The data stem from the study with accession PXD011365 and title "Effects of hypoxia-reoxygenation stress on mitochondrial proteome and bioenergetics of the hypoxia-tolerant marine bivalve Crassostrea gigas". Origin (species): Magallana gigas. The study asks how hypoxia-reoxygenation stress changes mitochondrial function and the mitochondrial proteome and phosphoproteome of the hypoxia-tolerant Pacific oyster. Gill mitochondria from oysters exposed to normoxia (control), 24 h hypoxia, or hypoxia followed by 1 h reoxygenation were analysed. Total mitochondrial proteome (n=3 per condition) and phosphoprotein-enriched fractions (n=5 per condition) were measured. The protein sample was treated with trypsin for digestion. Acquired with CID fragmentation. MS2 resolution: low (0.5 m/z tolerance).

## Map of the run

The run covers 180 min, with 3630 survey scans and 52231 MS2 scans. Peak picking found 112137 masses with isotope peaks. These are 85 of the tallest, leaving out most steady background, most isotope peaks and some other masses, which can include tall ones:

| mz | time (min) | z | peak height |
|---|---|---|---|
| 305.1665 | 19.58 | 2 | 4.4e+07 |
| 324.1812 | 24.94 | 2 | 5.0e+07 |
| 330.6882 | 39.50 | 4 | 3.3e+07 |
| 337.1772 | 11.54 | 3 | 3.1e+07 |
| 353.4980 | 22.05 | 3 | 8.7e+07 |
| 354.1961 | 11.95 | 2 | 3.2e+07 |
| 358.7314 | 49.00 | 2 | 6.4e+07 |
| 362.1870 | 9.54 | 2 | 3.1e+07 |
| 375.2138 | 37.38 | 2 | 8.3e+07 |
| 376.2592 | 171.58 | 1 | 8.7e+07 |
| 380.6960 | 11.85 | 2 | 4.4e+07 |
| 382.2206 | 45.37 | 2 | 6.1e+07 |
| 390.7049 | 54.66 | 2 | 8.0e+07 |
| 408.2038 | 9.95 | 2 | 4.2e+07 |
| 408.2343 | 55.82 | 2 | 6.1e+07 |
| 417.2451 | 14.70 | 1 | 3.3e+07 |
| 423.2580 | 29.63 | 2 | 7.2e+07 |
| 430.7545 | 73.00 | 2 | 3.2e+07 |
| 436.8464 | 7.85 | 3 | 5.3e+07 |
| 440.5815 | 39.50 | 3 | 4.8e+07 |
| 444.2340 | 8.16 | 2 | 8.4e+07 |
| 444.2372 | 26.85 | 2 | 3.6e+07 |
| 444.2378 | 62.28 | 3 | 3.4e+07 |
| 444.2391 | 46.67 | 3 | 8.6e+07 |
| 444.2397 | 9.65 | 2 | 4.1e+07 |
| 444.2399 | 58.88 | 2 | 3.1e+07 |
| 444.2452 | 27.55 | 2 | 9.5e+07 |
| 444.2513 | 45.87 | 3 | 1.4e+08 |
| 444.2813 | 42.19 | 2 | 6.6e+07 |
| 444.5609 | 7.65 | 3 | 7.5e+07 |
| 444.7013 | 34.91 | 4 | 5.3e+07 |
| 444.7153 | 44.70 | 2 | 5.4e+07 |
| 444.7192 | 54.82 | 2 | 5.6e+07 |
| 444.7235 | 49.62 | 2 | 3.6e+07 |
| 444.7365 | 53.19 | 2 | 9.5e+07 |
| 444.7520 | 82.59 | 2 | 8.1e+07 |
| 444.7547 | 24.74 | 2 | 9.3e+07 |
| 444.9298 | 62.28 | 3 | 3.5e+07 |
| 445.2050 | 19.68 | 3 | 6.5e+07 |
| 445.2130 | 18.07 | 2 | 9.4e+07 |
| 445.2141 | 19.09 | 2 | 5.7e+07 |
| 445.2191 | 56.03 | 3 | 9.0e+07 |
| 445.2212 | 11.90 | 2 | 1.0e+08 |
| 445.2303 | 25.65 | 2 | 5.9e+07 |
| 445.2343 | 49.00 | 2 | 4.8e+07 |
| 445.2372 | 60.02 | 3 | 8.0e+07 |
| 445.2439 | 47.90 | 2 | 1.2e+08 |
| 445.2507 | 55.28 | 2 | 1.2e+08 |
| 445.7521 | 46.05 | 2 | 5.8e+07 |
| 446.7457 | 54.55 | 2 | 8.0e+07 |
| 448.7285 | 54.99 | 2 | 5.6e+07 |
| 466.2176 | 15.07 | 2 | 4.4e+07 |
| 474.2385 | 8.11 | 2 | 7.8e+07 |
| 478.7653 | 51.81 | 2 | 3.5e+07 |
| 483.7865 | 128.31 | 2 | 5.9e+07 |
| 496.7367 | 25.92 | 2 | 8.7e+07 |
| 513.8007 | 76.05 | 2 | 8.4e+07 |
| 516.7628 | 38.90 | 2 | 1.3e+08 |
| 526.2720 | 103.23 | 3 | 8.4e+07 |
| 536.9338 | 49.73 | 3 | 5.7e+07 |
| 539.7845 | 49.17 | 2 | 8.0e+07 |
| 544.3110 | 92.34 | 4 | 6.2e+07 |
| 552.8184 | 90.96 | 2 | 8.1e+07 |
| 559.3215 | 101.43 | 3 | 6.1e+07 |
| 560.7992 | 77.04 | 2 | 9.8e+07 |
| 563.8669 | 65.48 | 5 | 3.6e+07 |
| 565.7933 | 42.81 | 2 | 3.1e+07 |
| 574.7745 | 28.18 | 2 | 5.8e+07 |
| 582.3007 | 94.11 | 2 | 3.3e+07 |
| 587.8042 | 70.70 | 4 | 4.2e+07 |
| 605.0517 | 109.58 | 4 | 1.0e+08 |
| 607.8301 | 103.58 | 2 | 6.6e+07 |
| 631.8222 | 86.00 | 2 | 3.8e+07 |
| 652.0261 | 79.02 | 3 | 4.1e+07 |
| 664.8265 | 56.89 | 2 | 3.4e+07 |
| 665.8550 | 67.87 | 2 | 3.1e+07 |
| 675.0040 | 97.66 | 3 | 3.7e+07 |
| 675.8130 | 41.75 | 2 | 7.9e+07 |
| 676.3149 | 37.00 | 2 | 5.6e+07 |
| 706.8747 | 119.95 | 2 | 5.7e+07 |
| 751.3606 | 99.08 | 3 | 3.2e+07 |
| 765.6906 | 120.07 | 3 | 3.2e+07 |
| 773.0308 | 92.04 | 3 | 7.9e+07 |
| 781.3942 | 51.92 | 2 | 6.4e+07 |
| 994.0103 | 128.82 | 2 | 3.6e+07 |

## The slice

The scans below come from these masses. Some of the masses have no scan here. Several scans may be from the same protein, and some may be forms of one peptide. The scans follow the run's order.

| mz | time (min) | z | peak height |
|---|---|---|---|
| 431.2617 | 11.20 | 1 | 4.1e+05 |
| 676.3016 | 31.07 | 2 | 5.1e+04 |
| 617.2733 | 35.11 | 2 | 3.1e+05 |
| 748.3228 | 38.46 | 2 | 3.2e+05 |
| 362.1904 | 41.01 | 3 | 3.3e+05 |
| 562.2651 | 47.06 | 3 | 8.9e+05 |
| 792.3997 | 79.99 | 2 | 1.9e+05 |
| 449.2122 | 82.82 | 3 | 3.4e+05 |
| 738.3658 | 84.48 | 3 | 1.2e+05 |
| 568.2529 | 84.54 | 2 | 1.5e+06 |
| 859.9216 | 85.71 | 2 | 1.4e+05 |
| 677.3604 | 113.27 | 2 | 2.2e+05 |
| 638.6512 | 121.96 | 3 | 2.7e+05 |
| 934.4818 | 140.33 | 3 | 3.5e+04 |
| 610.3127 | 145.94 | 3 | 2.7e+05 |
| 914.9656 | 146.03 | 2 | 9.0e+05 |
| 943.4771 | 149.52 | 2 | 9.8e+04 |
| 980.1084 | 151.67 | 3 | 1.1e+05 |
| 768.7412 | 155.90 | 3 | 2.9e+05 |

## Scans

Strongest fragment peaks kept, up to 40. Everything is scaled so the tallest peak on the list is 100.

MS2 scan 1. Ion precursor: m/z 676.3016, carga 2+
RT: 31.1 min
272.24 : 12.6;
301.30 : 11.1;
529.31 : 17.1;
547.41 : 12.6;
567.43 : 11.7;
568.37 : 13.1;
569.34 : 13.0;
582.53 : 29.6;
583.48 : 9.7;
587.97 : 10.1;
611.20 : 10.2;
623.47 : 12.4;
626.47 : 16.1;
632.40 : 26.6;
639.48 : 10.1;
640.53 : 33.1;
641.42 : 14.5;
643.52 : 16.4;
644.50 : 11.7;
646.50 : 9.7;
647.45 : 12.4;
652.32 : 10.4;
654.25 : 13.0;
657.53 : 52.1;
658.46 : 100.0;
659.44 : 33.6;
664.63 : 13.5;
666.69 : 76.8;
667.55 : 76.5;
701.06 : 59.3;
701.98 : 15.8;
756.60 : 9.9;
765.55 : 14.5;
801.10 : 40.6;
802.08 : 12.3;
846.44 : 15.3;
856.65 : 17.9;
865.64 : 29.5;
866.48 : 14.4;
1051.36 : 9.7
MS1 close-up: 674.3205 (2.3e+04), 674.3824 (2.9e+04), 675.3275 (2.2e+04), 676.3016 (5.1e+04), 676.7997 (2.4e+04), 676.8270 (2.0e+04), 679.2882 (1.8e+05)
Assignment: no peptide assigned

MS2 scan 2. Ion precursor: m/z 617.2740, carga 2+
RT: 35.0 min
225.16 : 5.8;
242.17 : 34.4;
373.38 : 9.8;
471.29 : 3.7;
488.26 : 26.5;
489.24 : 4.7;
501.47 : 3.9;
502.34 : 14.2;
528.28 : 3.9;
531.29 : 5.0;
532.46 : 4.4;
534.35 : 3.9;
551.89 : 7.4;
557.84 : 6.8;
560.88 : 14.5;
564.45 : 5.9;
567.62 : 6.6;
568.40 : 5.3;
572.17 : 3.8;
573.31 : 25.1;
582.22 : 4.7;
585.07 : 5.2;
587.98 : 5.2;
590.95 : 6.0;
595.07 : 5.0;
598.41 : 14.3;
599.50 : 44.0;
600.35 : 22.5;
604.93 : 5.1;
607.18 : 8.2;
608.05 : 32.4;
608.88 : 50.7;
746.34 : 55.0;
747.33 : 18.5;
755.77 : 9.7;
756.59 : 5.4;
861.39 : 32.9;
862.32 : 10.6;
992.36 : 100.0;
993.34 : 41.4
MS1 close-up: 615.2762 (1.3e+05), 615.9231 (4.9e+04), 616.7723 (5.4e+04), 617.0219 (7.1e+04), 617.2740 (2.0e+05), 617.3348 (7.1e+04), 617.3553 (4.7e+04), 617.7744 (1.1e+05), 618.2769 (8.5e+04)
Assignment: LQMDPDNEGSK, almost certain, 99%
Source protein: MACPF domain-containing protein (A0A8W8IH54, Magallana gigas)
Ion assignments:
534.35	y5
746.34	y7
861.39	y8
992.36	y9
560.88	y10++
242.17	b2
488.26	b4
551.89	y10-H2O++
225.16	b2-NH3
471.29	b4-NH3
608.05	precursor-H2O++
489.24	b4 iso1
747.33	y7 iso1
862.32	y8 iso1
993.34	y9 iso1

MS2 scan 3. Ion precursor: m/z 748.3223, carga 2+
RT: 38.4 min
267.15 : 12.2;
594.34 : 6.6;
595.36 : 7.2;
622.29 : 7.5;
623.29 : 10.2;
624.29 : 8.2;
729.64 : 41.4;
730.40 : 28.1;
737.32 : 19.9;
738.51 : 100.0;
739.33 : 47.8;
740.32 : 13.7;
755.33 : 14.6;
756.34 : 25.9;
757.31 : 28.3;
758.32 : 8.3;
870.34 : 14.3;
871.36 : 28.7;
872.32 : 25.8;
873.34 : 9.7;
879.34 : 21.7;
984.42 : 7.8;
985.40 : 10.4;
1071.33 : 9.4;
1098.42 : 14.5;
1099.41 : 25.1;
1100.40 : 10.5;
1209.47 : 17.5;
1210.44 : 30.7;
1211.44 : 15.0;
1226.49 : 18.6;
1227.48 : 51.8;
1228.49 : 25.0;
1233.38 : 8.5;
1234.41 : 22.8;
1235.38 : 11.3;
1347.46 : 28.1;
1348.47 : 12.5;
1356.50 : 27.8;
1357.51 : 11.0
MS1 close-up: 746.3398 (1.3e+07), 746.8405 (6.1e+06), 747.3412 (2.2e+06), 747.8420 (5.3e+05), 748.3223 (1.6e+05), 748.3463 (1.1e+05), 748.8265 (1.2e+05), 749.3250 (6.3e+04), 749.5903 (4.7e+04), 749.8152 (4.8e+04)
Assignment: unassigned

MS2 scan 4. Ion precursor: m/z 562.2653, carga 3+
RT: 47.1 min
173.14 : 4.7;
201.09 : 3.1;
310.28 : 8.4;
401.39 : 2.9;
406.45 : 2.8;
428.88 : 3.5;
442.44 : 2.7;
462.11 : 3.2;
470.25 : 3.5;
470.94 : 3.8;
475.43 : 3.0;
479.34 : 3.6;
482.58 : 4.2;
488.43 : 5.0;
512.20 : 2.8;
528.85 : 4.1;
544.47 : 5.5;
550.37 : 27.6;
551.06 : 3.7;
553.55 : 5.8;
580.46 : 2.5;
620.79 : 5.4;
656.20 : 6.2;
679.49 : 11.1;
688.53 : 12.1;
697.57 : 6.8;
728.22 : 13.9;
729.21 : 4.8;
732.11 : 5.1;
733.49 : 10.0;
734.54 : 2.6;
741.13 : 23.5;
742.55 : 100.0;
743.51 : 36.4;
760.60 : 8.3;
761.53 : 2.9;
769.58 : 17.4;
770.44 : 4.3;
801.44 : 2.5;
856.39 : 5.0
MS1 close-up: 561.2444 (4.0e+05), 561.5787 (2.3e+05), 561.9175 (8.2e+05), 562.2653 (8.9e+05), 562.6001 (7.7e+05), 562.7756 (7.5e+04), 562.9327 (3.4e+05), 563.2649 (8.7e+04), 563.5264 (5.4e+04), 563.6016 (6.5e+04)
Assignment: FGSSLHTVQSESDYK, almost certain, 99%
Source protein: MACPF domain-containing protein (A0A8W8IH54, Magallana gigas)
Ion assignments:
310.28	y2
512.20	y4
728.22	y6
856.39	y7
428.88	y7++
528.85	y9++
697.57	y12++
741.13	y13++
769.58	y14++
479.34	b9++
760.60	y14-H2O++
679.49	b13-H2O++
688.53	b13++ or y12-H2O++
729.21	y6 iso1

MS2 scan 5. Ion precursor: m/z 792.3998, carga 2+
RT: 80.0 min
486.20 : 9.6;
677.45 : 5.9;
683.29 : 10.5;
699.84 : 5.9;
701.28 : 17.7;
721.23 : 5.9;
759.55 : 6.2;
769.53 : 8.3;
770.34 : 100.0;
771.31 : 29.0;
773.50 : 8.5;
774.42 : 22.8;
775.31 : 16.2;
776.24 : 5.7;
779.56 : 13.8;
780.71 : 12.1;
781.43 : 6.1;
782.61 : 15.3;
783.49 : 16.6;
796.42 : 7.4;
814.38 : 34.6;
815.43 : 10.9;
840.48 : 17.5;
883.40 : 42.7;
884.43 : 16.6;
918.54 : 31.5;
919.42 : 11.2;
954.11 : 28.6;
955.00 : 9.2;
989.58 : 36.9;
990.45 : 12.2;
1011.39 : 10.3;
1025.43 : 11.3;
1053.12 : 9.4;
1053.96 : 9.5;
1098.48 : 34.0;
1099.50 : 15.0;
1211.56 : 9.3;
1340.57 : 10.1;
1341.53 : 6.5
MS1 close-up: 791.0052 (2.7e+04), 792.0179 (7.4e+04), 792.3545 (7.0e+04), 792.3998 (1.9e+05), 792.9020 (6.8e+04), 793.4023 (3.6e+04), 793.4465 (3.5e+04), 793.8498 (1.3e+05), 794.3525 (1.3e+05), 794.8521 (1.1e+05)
Assignment: ASDVLSQLPDEGGAPK, highly likely, 90%
Source protein: Peroxisomal membrane protein PEX13 (CGI_10015570, K1PNM8, Magallana gigas)
Ion assignments:
770.34	y8
883.40	y9
1011.39	y10
1098.48	y11
1211.56	y12
486.20	b5
701.28	b7
814.38	b8
1340.57	b14
683.29	b7-H2O
796.42	b8-H2O
783.49	precursor-H2O++
771.31	y8 iso1
815.43	b8 iso1
884.43	y9 iso1
1099.50	y11 iso1
1341.53	b14 iso1

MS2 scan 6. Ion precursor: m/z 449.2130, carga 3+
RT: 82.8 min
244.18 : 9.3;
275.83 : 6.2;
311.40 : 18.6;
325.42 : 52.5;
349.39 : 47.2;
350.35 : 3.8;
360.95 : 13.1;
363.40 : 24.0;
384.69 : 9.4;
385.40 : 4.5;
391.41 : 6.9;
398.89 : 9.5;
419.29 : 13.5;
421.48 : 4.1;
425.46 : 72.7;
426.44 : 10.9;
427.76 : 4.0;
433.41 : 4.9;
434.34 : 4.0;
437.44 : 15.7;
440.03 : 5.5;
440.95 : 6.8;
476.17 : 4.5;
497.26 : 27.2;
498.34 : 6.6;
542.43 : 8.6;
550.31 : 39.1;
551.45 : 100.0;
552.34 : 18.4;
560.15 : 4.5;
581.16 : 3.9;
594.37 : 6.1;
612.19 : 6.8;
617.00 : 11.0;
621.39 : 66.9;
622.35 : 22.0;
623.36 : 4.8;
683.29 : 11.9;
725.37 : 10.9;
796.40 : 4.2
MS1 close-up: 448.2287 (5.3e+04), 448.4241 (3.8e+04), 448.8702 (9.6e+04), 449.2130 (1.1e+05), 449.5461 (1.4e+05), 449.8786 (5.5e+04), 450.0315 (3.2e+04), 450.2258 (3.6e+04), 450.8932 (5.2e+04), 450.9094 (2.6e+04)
Assignment: IMHDPMAMRPF, almost certain, 99%
Source protein: phosphoenolpyruvate carboxykinase (GTP) (A0A8W8KGE8, Magallana gigas)
Ion assignments:
419.29	y3
550.31	y4
275.83	y4++
621.39	y5
311.40	y5++
425.46	y7++
551.45	y9++
617.00	y10++
497.26	b4
594.37	b5
725.37	b6
363.40	b6++
796.40	b7
398.89	b7++
542.43	b9++ or y9-H2O++
498.34	b4 iso1
622.35	y5 iso1

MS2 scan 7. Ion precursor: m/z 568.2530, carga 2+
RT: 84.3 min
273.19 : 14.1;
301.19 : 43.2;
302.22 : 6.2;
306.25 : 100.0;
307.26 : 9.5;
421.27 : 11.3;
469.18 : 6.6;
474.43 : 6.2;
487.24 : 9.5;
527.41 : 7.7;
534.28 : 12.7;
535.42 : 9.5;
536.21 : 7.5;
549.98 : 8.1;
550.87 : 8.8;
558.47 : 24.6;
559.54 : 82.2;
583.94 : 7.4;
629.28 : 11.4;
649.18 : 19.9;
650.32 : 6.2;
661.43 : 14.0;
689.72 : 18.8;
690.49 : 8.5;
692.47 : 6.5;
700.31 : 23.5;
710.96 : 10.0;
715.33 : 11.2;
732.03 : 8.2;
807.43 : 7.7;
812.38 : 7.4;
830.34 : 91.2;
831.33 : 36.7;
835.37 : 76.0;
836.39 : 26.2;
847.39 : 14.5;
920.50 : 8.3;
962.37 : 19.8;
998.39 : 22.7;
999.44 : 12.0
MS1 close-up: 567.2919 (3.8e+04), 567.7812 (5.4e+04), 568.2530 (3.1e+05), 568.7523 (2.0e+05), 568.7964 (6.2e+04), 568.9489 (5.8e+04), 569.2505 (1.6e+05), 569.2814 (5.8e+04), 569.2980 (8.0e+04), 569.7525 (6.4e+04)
Assignment: HYWLDDMR, almost certain, 99%
Source protein: phosphoenolpyruvate carboxykinase (GTP) (A0A8W8KGE8, Magallana gigas)
Ion assignments:
306.25	y2
421.27	y3
649.18	y5
835.37	y6
998.39	y7
301.19	b2
487.24	b3
715.33	b5
830.34	b6
469.18	b3-H2O
812.38	b6-H2O
273.19	a2
559.54	precursor-H2O++
650.32	y5 iso1
831.33	b6 iso1
836.39	y6 iso1
999.44	y7 iso1

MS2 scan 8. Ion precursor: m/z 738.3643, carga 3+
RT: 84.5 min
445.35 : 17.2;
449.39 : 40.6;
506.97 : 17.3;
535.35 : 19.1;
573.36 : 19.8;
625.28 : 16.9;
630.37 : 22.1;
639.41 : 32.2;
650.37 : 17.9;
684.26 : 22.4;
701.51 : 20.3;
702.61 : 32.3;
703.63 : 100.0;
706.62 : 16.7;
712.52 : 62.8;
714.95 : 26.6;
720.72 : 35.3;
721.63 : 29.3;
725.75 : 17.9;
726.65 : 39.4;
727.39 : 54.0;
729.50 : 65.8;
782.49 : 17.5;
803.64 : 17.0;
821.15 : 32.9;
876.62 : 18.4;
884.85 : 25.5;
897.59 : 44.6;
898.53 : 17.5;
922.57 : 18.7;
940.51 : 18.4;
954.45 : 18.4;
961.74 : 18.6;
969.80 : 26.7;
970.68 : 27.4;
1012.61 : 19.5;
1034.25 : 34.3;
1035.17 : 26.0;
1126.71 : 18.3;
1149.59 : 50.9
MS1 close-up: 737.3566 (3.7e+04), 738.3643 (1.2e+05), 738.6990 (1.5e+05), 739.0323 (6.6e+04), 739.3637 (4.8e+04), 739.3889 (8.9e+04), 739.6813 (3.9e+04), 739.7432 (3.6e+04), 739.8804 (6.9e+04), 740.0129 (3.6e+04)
Assignment: HLDSDGLTTFNDPVQQGIQK, almost certain, 99%
Source protein: phosphatidylinositol-3,5-bisphosphate 3-phosphatase (A0A8W8K149, Magallana gigas)
Ion assignments:
445.35	y4
573.36	y5
701.51	y6
897.59	y8
449.39	y8++
1012.61	y9
506.97	y9++
1126.71	y10
625.28	b6
940.51	b9
821.15	b15++
884.85	b16++
1034.25	b19++
782.49	y7-H2O
922.57	b9-H2O
535.35	b10-H2O++
898.53	y8 iso1

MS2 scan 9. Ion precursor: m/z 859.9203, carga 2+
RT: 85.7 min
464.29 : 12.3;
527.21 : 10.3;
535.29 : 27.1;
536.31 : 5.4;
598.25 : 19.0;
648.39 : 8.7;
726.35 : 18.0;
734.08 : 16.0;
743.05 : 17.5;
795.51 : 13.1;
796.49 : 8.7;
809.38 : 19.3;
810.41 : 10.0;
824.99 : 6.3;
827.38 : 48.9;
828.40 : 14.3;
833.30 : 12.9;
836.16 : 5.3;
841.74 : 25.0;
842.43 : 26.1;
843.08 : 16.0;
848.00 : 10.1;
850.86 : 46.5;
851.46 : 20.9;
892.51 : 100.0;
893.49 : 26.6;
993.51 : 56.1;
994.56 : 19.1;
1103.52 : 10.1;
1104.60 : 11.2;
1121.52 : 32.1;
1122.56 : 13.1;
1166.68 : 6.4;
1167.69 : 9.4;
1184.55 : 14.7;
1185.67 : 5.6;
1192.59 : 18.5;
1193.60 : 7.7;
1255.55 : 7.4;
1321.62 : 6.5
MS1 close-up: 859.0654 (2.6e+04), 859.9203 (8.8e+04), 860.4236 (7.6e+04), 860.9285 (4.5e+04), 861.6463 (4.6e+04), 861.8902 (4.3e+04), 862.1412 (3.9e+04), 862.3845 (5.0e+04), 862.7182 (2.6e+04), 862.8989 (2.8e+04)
Assignment: AYYEAQTPFIATTSR, almost certain, 99%
Source protein: MACPF domain-containing protein (A0A8W8IH54, Magallana gigas)
Ion assignments:
464.29	y4
535.29	y5
648.39	y6
795.51	y7
892.51	y8
993.51	y9
1121.52	y10
1192.59	y11
1321.62	y12
743.05	y13++
527.21	b4
598.25	b5
726.35	b6
827.38	b7
1184.55	b10
1255.55	b11
1103.52	y10-H2O
1104.60	y10-NH3
809.38	b7-H2O
1166.68	b10-H2O
850.86	precursor-H2O++
536.31	y5 iso1
796.49	y7 iso1
810.41	b7-H2O iso1
828.40	b7 iso1
893.49	y8 iso1
994.56	y9 iso1
1122.56	y10 iso1
1185.67	b10 iso1
1193.60	y11 iso1

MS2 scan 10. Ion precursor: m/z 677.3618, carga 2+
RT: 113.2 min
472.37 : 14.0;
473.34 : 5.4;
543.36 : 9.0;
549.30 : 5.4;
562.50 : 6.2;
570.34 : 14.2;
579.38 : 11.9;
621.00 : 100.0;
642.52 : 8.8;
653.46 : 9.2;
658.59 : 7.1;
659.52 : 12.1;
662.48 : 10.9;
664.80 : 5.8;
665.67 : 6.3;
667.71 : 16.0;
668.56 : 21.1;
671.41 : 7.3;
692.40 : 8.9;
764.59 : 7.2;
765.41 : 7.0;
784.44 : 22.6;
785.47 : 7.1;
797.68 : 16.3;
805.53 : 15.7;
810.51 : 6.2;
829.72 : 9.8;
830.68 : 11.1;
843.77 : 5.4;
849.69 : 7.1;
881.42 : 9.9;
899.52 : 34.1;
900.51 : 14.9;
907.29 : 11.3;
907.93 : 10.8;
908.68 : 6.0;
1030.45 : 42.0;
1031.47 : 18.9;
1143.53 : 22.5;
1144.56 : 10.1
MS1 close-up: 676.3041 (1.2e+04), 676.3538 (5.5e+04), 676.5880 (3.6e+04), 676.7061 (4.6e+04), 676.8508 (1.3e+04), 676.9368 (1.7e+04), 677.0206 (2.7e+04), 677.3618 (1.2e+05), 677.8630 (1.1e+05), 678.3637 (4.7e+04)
Assignment: LPIMDLPYTYK, almost certain, 99%
Source protein: MACPF domain-containing protein (A0A8W8IH54, Magallana gigas)
Ion assignments:
671.41	y5
784.44	y6
899.52	y7
1030.45	y8
1143.53	y9
621.00	y10++
570.34	b5
881.42	y7-H2O
668.56	precursor-H2O++
785.47	y6 iso1
900.51	y7 iso1
1031.47	y8 iso1
1144.56	y9 iso1

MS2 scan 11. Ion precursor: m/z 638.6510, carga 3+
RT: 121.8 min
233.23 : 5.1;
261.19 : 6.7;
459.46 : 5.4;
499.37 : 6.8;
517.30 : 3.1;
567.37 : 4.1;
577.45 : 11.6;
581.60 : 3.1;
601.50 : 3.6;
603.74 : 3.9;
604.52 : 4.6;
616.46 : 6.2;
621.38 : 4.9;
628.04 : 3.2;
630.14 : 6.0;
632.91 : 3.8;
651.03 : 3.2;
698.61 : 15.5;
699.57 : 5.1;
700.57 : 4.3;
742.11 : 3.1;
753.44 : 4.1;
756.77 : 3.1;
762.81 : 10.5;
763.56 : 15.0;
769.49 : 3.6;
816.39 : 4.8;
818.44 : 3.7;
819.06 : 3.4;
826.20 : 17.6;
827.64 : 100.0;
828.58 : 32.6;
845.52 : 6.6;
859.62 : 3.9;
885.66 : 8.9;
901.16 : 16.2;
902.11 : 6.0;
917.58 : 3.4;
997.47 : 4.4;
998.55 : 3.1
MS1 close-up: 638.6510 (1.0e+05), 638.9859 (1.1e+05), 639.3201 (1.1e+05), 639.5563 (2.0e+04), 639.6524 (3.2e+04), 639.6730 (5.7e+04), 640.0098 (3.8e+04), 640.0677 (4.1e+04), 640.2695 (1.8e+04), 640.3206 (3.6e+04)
Assignment: IFEELERPFSVDNYR, almost certain, 99%
Source protein: MACPF domain-containing protein (A0A8W8IH54, Magallana gigas)
Ion assignments:
567.37	y4
753.44	y6
997.47	y8
577.45	y9++
698.61	y11++
762.81	y12++
827.64	y13++
901.16	y14++
261.19	b2
917.58	b7
459.46	b7++
581.60	b9++
233.23	a2
998.55	y8 iso1

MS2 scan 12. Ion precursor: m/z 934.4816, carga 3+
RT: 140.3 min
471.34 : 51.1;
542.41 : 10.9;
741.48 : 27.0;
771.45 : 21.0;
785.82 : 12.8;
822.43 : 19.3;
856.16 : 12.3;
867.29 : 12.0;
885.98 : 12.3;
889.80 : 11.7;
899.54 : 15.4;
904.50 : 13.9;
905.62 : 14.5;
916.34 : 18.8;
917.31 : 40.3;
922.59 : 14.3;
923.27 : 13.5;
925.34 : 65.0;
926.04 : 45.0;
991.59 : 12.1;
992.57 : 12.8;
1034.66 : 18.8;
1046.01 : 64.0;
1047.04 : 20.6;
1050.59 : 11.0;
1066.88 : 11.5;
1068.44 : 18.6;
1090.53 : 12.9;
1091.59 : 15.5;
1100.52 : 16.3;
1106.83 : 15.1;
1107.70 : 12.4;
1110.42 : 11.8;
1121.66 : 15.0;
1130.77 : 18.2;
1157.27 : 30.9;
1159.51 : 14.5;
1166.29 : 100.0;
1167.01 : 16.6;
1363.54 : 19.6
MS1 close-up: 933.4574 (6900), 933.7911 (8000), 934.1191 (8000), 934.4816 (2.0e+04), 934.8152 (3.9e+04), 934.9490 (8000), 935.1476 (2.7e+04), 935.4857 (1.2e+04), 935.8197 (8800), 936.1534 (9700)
Assignment: LVTVEGENLLTGNTFIDDVNDAPINK, about even, 60%; else none of these, about even, 40%
Source protein: MACPF domain-containing protein (A0A8W8IH54, Magallana gigas), if the peptide is right
Ion assignments:
471.34	y4
771.45	y7
1100.52	y10
867.29	y16++
1068.44	b10
1166.29	b22++
1050.59	b10-H2O
1157.27	b22-H2O++
542.41	y5 or b5
1121.66	b21-H2O++ or y21-H2O++
1130.77	y21++ or b21++

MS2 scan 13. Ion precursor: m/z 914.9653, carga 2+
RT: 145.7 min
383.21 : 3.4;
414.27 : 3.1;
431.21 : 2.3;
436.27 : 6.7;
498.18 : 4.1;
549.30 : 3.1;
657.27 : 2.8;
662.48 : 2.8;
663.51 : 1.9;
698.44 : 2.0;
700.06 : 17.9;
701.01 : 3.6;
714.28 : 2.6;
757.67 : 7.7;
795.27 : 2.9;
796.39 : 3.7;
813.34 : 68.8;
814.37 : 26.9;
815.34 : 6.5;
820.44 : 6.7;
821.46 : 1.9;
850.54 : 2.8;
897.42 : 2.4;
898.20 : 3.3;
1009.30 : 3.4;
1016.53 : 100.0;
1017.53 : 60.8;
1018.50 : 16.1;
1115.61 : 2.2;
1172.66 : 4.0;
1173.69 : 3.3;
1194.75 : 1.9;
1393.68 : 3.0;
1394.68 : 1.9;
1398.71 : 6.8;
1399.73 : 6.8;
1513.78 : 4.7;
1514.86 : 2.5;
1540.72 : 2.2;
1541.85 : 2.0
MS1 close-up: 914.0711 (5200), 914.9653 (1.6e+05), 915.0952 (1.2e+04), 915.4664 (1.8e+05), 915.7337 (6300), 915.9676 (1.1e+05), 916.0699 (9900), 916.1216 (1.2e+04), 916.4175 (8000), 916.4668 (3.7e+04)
Assignment: WEDPEGVPVSALIFGGR, almost certain, 99%
Source protein: phosphoenolpyruvate carboxykinase (GTP) (A0A8W8KGE8, Magallana gigas)
Ion assignments:
436.27	y4
549.30	y5
662.48	y6
820.44	y8
1016.53	y10
1115.61	y11
1172.66	y12
1398.71	y14
700.06	y14++
1513.78	y15
431.21	b3
657.27	b5
714.28	b6
813.34	b7
1009.30	b9
1393.68	b13
1540.72	b14
795.27	b7-H2O
814.37	b7 iso1
821.46	y8 iso1
1017.53	y10 iso1
1173.69	y12 iso1
1394.68	b13 iso1
1399.73	y14 iso1
1514.86	y15 iso1
1541.85	b14 iso1

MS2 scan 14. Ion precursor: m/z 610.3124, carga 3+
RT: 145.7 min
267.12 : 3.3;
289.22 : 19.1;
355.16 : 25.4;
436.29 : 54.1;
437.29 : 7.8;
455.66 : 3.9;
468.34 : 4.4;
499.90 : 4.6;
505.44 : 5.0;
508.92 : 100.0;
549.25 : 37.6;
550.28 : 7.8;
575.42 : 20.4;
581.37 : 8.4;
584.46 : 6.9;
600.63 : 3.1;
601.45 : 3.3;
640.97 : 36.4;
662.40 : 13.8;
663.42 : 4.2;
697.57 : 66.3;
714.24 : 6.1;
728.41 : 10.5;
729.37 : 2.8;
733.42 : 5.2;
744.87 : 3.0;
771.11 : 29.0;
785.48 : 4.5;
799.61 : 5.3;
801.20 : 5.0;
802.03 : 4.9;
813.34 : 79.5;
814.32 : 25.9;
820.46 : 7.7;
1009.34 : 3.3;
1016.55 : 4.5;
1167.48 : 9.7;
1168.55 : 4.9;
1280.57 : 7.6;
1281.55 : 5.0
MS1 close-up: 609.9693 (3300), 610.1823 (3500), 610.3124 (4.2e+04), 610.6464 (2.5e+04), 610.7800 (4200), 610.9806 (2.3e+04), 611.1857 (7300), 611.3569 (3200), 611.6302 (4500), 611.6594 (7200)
Same neutral mass as scan 13, in a different charge state and at about the same time. Recurring here: that scan's b6, b7, b9, y4, y5, y6, y8 and y10.
Assignment: WEDPEGVPVSALIFGGR, almost certain, 99%
Source protein: phosphoenolpyruvate carboxykinase (GTP) (A0A8W8KGE8, Magallana gigas)
Ion assignments:
289.22	y3
436.29	y4
549.25	y5
662.40	y6
733.42	y7
820.46	y8
1016.55	y10
508.92	y10++
714.24	b6
813.34	b7
455.66	b8++
1009.34	b9
505.44	b9++
1167.48	b11
584.46	b11++
1280.57	b12
640.97	b12++
697.57	b13++
771.11	b14++
799.61	b15++
499.90	y10-H2O++
575.42	b11-H2O++
437.29	y4 iso1
550.28	y5 iso1
663.42	y6 iso1
814.32	b7 iso1
1168.55	b11 iso1
1281.55	b12 iso1

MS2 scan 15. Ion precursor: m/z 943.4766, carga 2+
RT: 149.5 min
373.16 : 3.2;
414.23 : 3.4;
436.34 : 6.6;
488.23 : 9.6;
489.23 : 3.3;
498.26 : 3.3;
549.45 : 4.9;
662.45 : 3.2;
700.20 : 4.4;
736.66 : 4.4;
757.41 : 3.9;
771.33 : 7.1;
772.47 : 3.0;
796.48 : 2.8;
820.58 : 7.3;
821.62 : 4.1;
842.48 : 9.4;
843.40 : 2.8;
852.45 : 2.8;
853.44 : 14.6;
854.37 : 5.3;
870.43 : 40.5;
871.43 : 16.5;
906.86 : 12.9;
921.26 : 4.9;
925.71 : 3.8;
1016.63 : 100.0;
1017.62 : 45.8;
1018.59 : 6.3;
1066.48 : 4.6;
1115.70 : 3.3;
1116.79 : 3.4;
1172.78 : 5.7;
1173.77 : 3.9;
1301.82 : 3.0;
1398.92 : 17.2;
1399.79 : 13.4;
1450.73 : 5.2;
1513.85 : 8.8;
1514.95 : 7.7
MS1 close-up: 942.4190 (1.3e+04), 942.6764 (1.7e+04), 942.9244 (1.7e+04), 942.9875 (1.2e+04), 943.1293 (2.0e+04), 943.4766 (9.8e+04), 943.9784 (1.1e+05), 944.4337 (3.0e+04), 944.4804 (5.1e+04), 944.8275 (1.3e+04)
Compared with scan 13, this peptide measures about 57.02 Da heavier. Shared peaks include that scan's y5, y6, y8, y10, y11, y12, y14 and y15. Shifted by that mass: that scan's b3 to 488.23, b6 to 771.33, b7 to 870.43, b9 to 1066.48, b13 to 1450.73.
Assignment: [+57.0215]-WEDPEGVPVSALIFGGR, more likely than not, 75%; else none of these, less likely, 25%
Source protein: phosphoenolpyruvate carboxykinase (GTP) (A0A8W8KGE8, Magallana gigas), if the peptide is right
Ion assignments:
436.34	y4
549.45	y5
662.45	y6
820.58	y8
1016.63	y10
1115.70	y11
1172.78	y12
1301.82	y13
1398.92	y14
1513.85	y15
757.41	y15++
373.16	b2
488.23	b3
771.33	b6
870.43	b7
1066.48	b9
1450.73	b13
852.45	b7-H2O
853.44	b7-NH3
842.48	a7
489.23	b3 iso1
772.47	b6 iso1
821.62	y8 iso1
854.37	b7-NH3 iso1
871.43	b7 iso1
1017.62	y10 iso1
1173.77	y12 iso1
1399.79	y14 iso1
1514.95	y15 iso1

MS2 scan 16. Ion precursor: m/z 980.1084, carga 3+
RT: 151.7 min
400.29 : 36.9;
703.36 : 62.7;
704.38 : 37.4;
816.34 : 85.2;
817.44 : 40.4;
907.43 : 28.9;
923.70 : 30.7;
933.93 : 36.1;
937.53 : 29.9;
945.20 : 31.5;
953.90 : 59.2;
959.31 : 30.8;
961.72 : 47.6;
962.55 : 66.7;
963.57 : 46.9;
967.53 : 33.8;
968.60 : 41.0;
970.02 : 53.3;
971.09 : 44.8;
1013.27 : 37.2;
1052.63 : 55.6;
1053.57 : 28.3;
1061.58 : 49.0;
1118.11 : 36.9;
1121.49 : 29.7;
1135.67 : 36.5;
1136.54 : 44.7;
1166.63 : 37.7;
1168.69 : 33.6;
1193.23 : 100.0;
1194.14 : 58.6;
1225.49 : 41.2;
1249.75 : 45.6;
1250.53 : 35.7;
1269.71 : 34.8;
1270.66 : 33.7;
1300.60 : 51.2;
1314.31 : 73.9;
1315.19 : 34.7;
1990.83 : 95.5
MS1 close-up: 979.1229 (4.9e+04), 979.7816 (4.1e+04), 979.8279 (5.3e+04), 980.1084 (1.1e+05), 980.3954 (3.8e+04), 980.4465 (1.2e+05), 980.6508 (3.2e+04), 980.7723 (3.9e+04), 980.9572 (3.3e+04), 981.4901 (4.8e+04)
Assignment: YFEIDDESPYTHYLNSFITSDPQR selected as M+1, highly likely, 85%; else none of these, less likely, 15%
Source protein: Coronin (A0A8W8NQH5, Magallana gigas)
Ion assignments:
400.29	y3
703.36	y6
816.34	y7
970.02	y16++
1135.67	y19++
1193.23	y20++
1249.75	y21++
1314.31	y22++
1061.58	b17++
1118.11	b18++
1168.69	b19++
1269.71	b21++
1052.63	b17-H2O++
704.38	y6 iso1
817.44	y7 iso1

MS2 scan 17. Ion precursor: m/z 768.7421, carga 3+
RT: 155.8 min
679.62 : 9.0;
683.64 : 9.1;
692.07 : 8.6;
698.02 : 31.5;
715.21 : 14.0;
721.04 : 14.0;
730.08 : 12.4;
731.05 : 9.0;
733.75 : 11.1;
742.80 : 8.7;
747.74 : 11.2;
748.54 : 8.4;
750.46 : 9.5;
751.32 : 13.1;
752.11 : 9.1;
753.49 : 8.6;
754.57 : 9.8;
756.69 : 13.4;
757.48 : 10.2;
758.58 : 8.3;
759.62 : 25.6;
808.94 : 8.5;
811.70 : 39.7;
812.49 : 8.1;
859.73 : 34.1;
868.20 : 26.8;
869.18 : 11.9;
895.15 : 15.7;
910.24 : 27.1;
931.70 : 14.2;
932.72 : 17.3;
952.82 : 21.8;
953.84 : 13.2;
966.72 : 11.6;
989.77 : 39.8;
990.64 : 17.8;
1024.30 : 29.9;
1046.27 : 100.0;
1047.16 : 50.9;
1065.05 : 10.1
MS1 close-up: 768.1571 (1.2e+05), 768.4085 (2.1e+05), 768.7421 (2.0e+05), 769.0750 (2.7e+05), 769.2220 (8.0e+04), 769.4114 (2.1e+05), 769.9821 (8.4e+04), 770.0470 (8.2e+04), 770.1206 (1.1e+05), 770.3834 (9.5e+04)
Assignment: GSIDLTGLGDIKWDELFSLPK, highly likely, 90%
Source protein: phosphoenolpyruvate carboxykinase (GTP) (A0A8W8KGE8, Magallana gigas)
Ion assignments:
859.73	y15++
910.24	y16++
966.72	y17++
1024.30	y18++

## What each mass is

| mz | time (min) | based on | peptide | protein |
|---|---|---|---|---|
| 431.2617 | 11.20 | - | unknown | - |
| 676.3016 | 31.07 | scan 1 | unknown | - |
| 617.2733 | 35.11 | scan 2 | LQMDPDNEGSK | MACPF domain-containing protein (A0A8W8IH54) |
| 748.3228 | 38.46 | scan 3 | unknown | - |
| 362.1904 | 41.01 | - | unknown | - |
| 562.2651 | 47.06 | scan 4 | FGSSLHTVQSESDYK | MACPF domain-containing protein (A0A8W8IH54) |
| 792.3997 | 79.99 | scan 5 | ASDVLSQLPDEGGAPK | Peroxisomal membrane protein PEX13 (K1PNM8) |
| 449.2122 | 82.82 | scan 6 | IMHDPMAMRPF | phosphoenolpyruvate carboxykinase (GTP) (A0A8W8KGE8) |
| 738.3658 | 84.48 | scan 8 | HLDSDGLTTFNDPVQQGIQK | phosphatidylinositol-3,5-bisphosphate 3-phosphatase (A0A8W8K149) |
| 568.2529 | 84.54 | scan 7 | HYWLDDMR | phosphoenolpyruvate carboxykinase (GTP) (A0A8W8KGE8) |
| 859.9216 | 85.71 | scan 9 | AYYEAQTPFIATTSR | MACPF domain-containing protein (A0A8W8IH54) |
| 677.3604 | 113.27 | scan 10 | LPIMDLPYTYK | MACPF domain-containing protein (A0A8W8IH54) |
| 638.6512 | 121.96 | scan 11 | IFEELERPFSVDNYR | MACPF domain-containing protein (A0A8W8IH54) |
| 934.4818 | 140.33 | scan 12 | LVTVEGENLLTGNTFIDDVNDAPINK (uncertain) | MACPF domain-containing protein (A0A8W8IH54), if the peptide is right |
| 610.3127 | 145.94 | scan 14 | WEDPEGVPVSALIFGGR | phosphoenolpyruvate carboxykinase (GTP) (A0A8W8KGE8) |
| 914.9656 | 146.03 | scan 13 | WEDPEGVPVSALIFGGR | phosphoenolpyruvate carboxykinase (GTP) (A0A8W8KGE8) |
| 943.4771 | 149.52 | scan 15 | [+57.0215]-WEDPEGVPVSALIFGGR (uncertain) | phosphoenolpyruvate carboxykinase (GTP) (A0A8W8KGE8), if the peptide is right |
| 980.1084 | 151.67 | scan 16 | YFEIDDESPYTHYLNSFITSDPQR selected as M+1 | Coronin (A0A8W8NQH5) |
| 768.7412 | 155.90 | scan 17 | GSIDLTGLGDIKWDELFSLPK | phosphoenolpyruvate carboxykinase (GTP) (A0A8W8KGE8) |

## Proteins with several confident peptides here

- Scans 2, 4, 9, 10 and 11: 5 peptides of MACPF domain-containing protein (A0A8W8IH54, Magallana gigas). These scans cover residues 83-97, 127-137, 160-174, 681-691 and 925-939 of its 1129 residues. Scan 12 may belong here too.
- Scans 6, 7, 13, 14 and 17: 4 peptides of phosphoenolpyruvate carboxykinase (GTP) (A0A8W8KGE8, Magallana gigas). These scans cover residues 431-447, 486-496 and 573-601 of its 634 residues. Scan 15 may belong here too.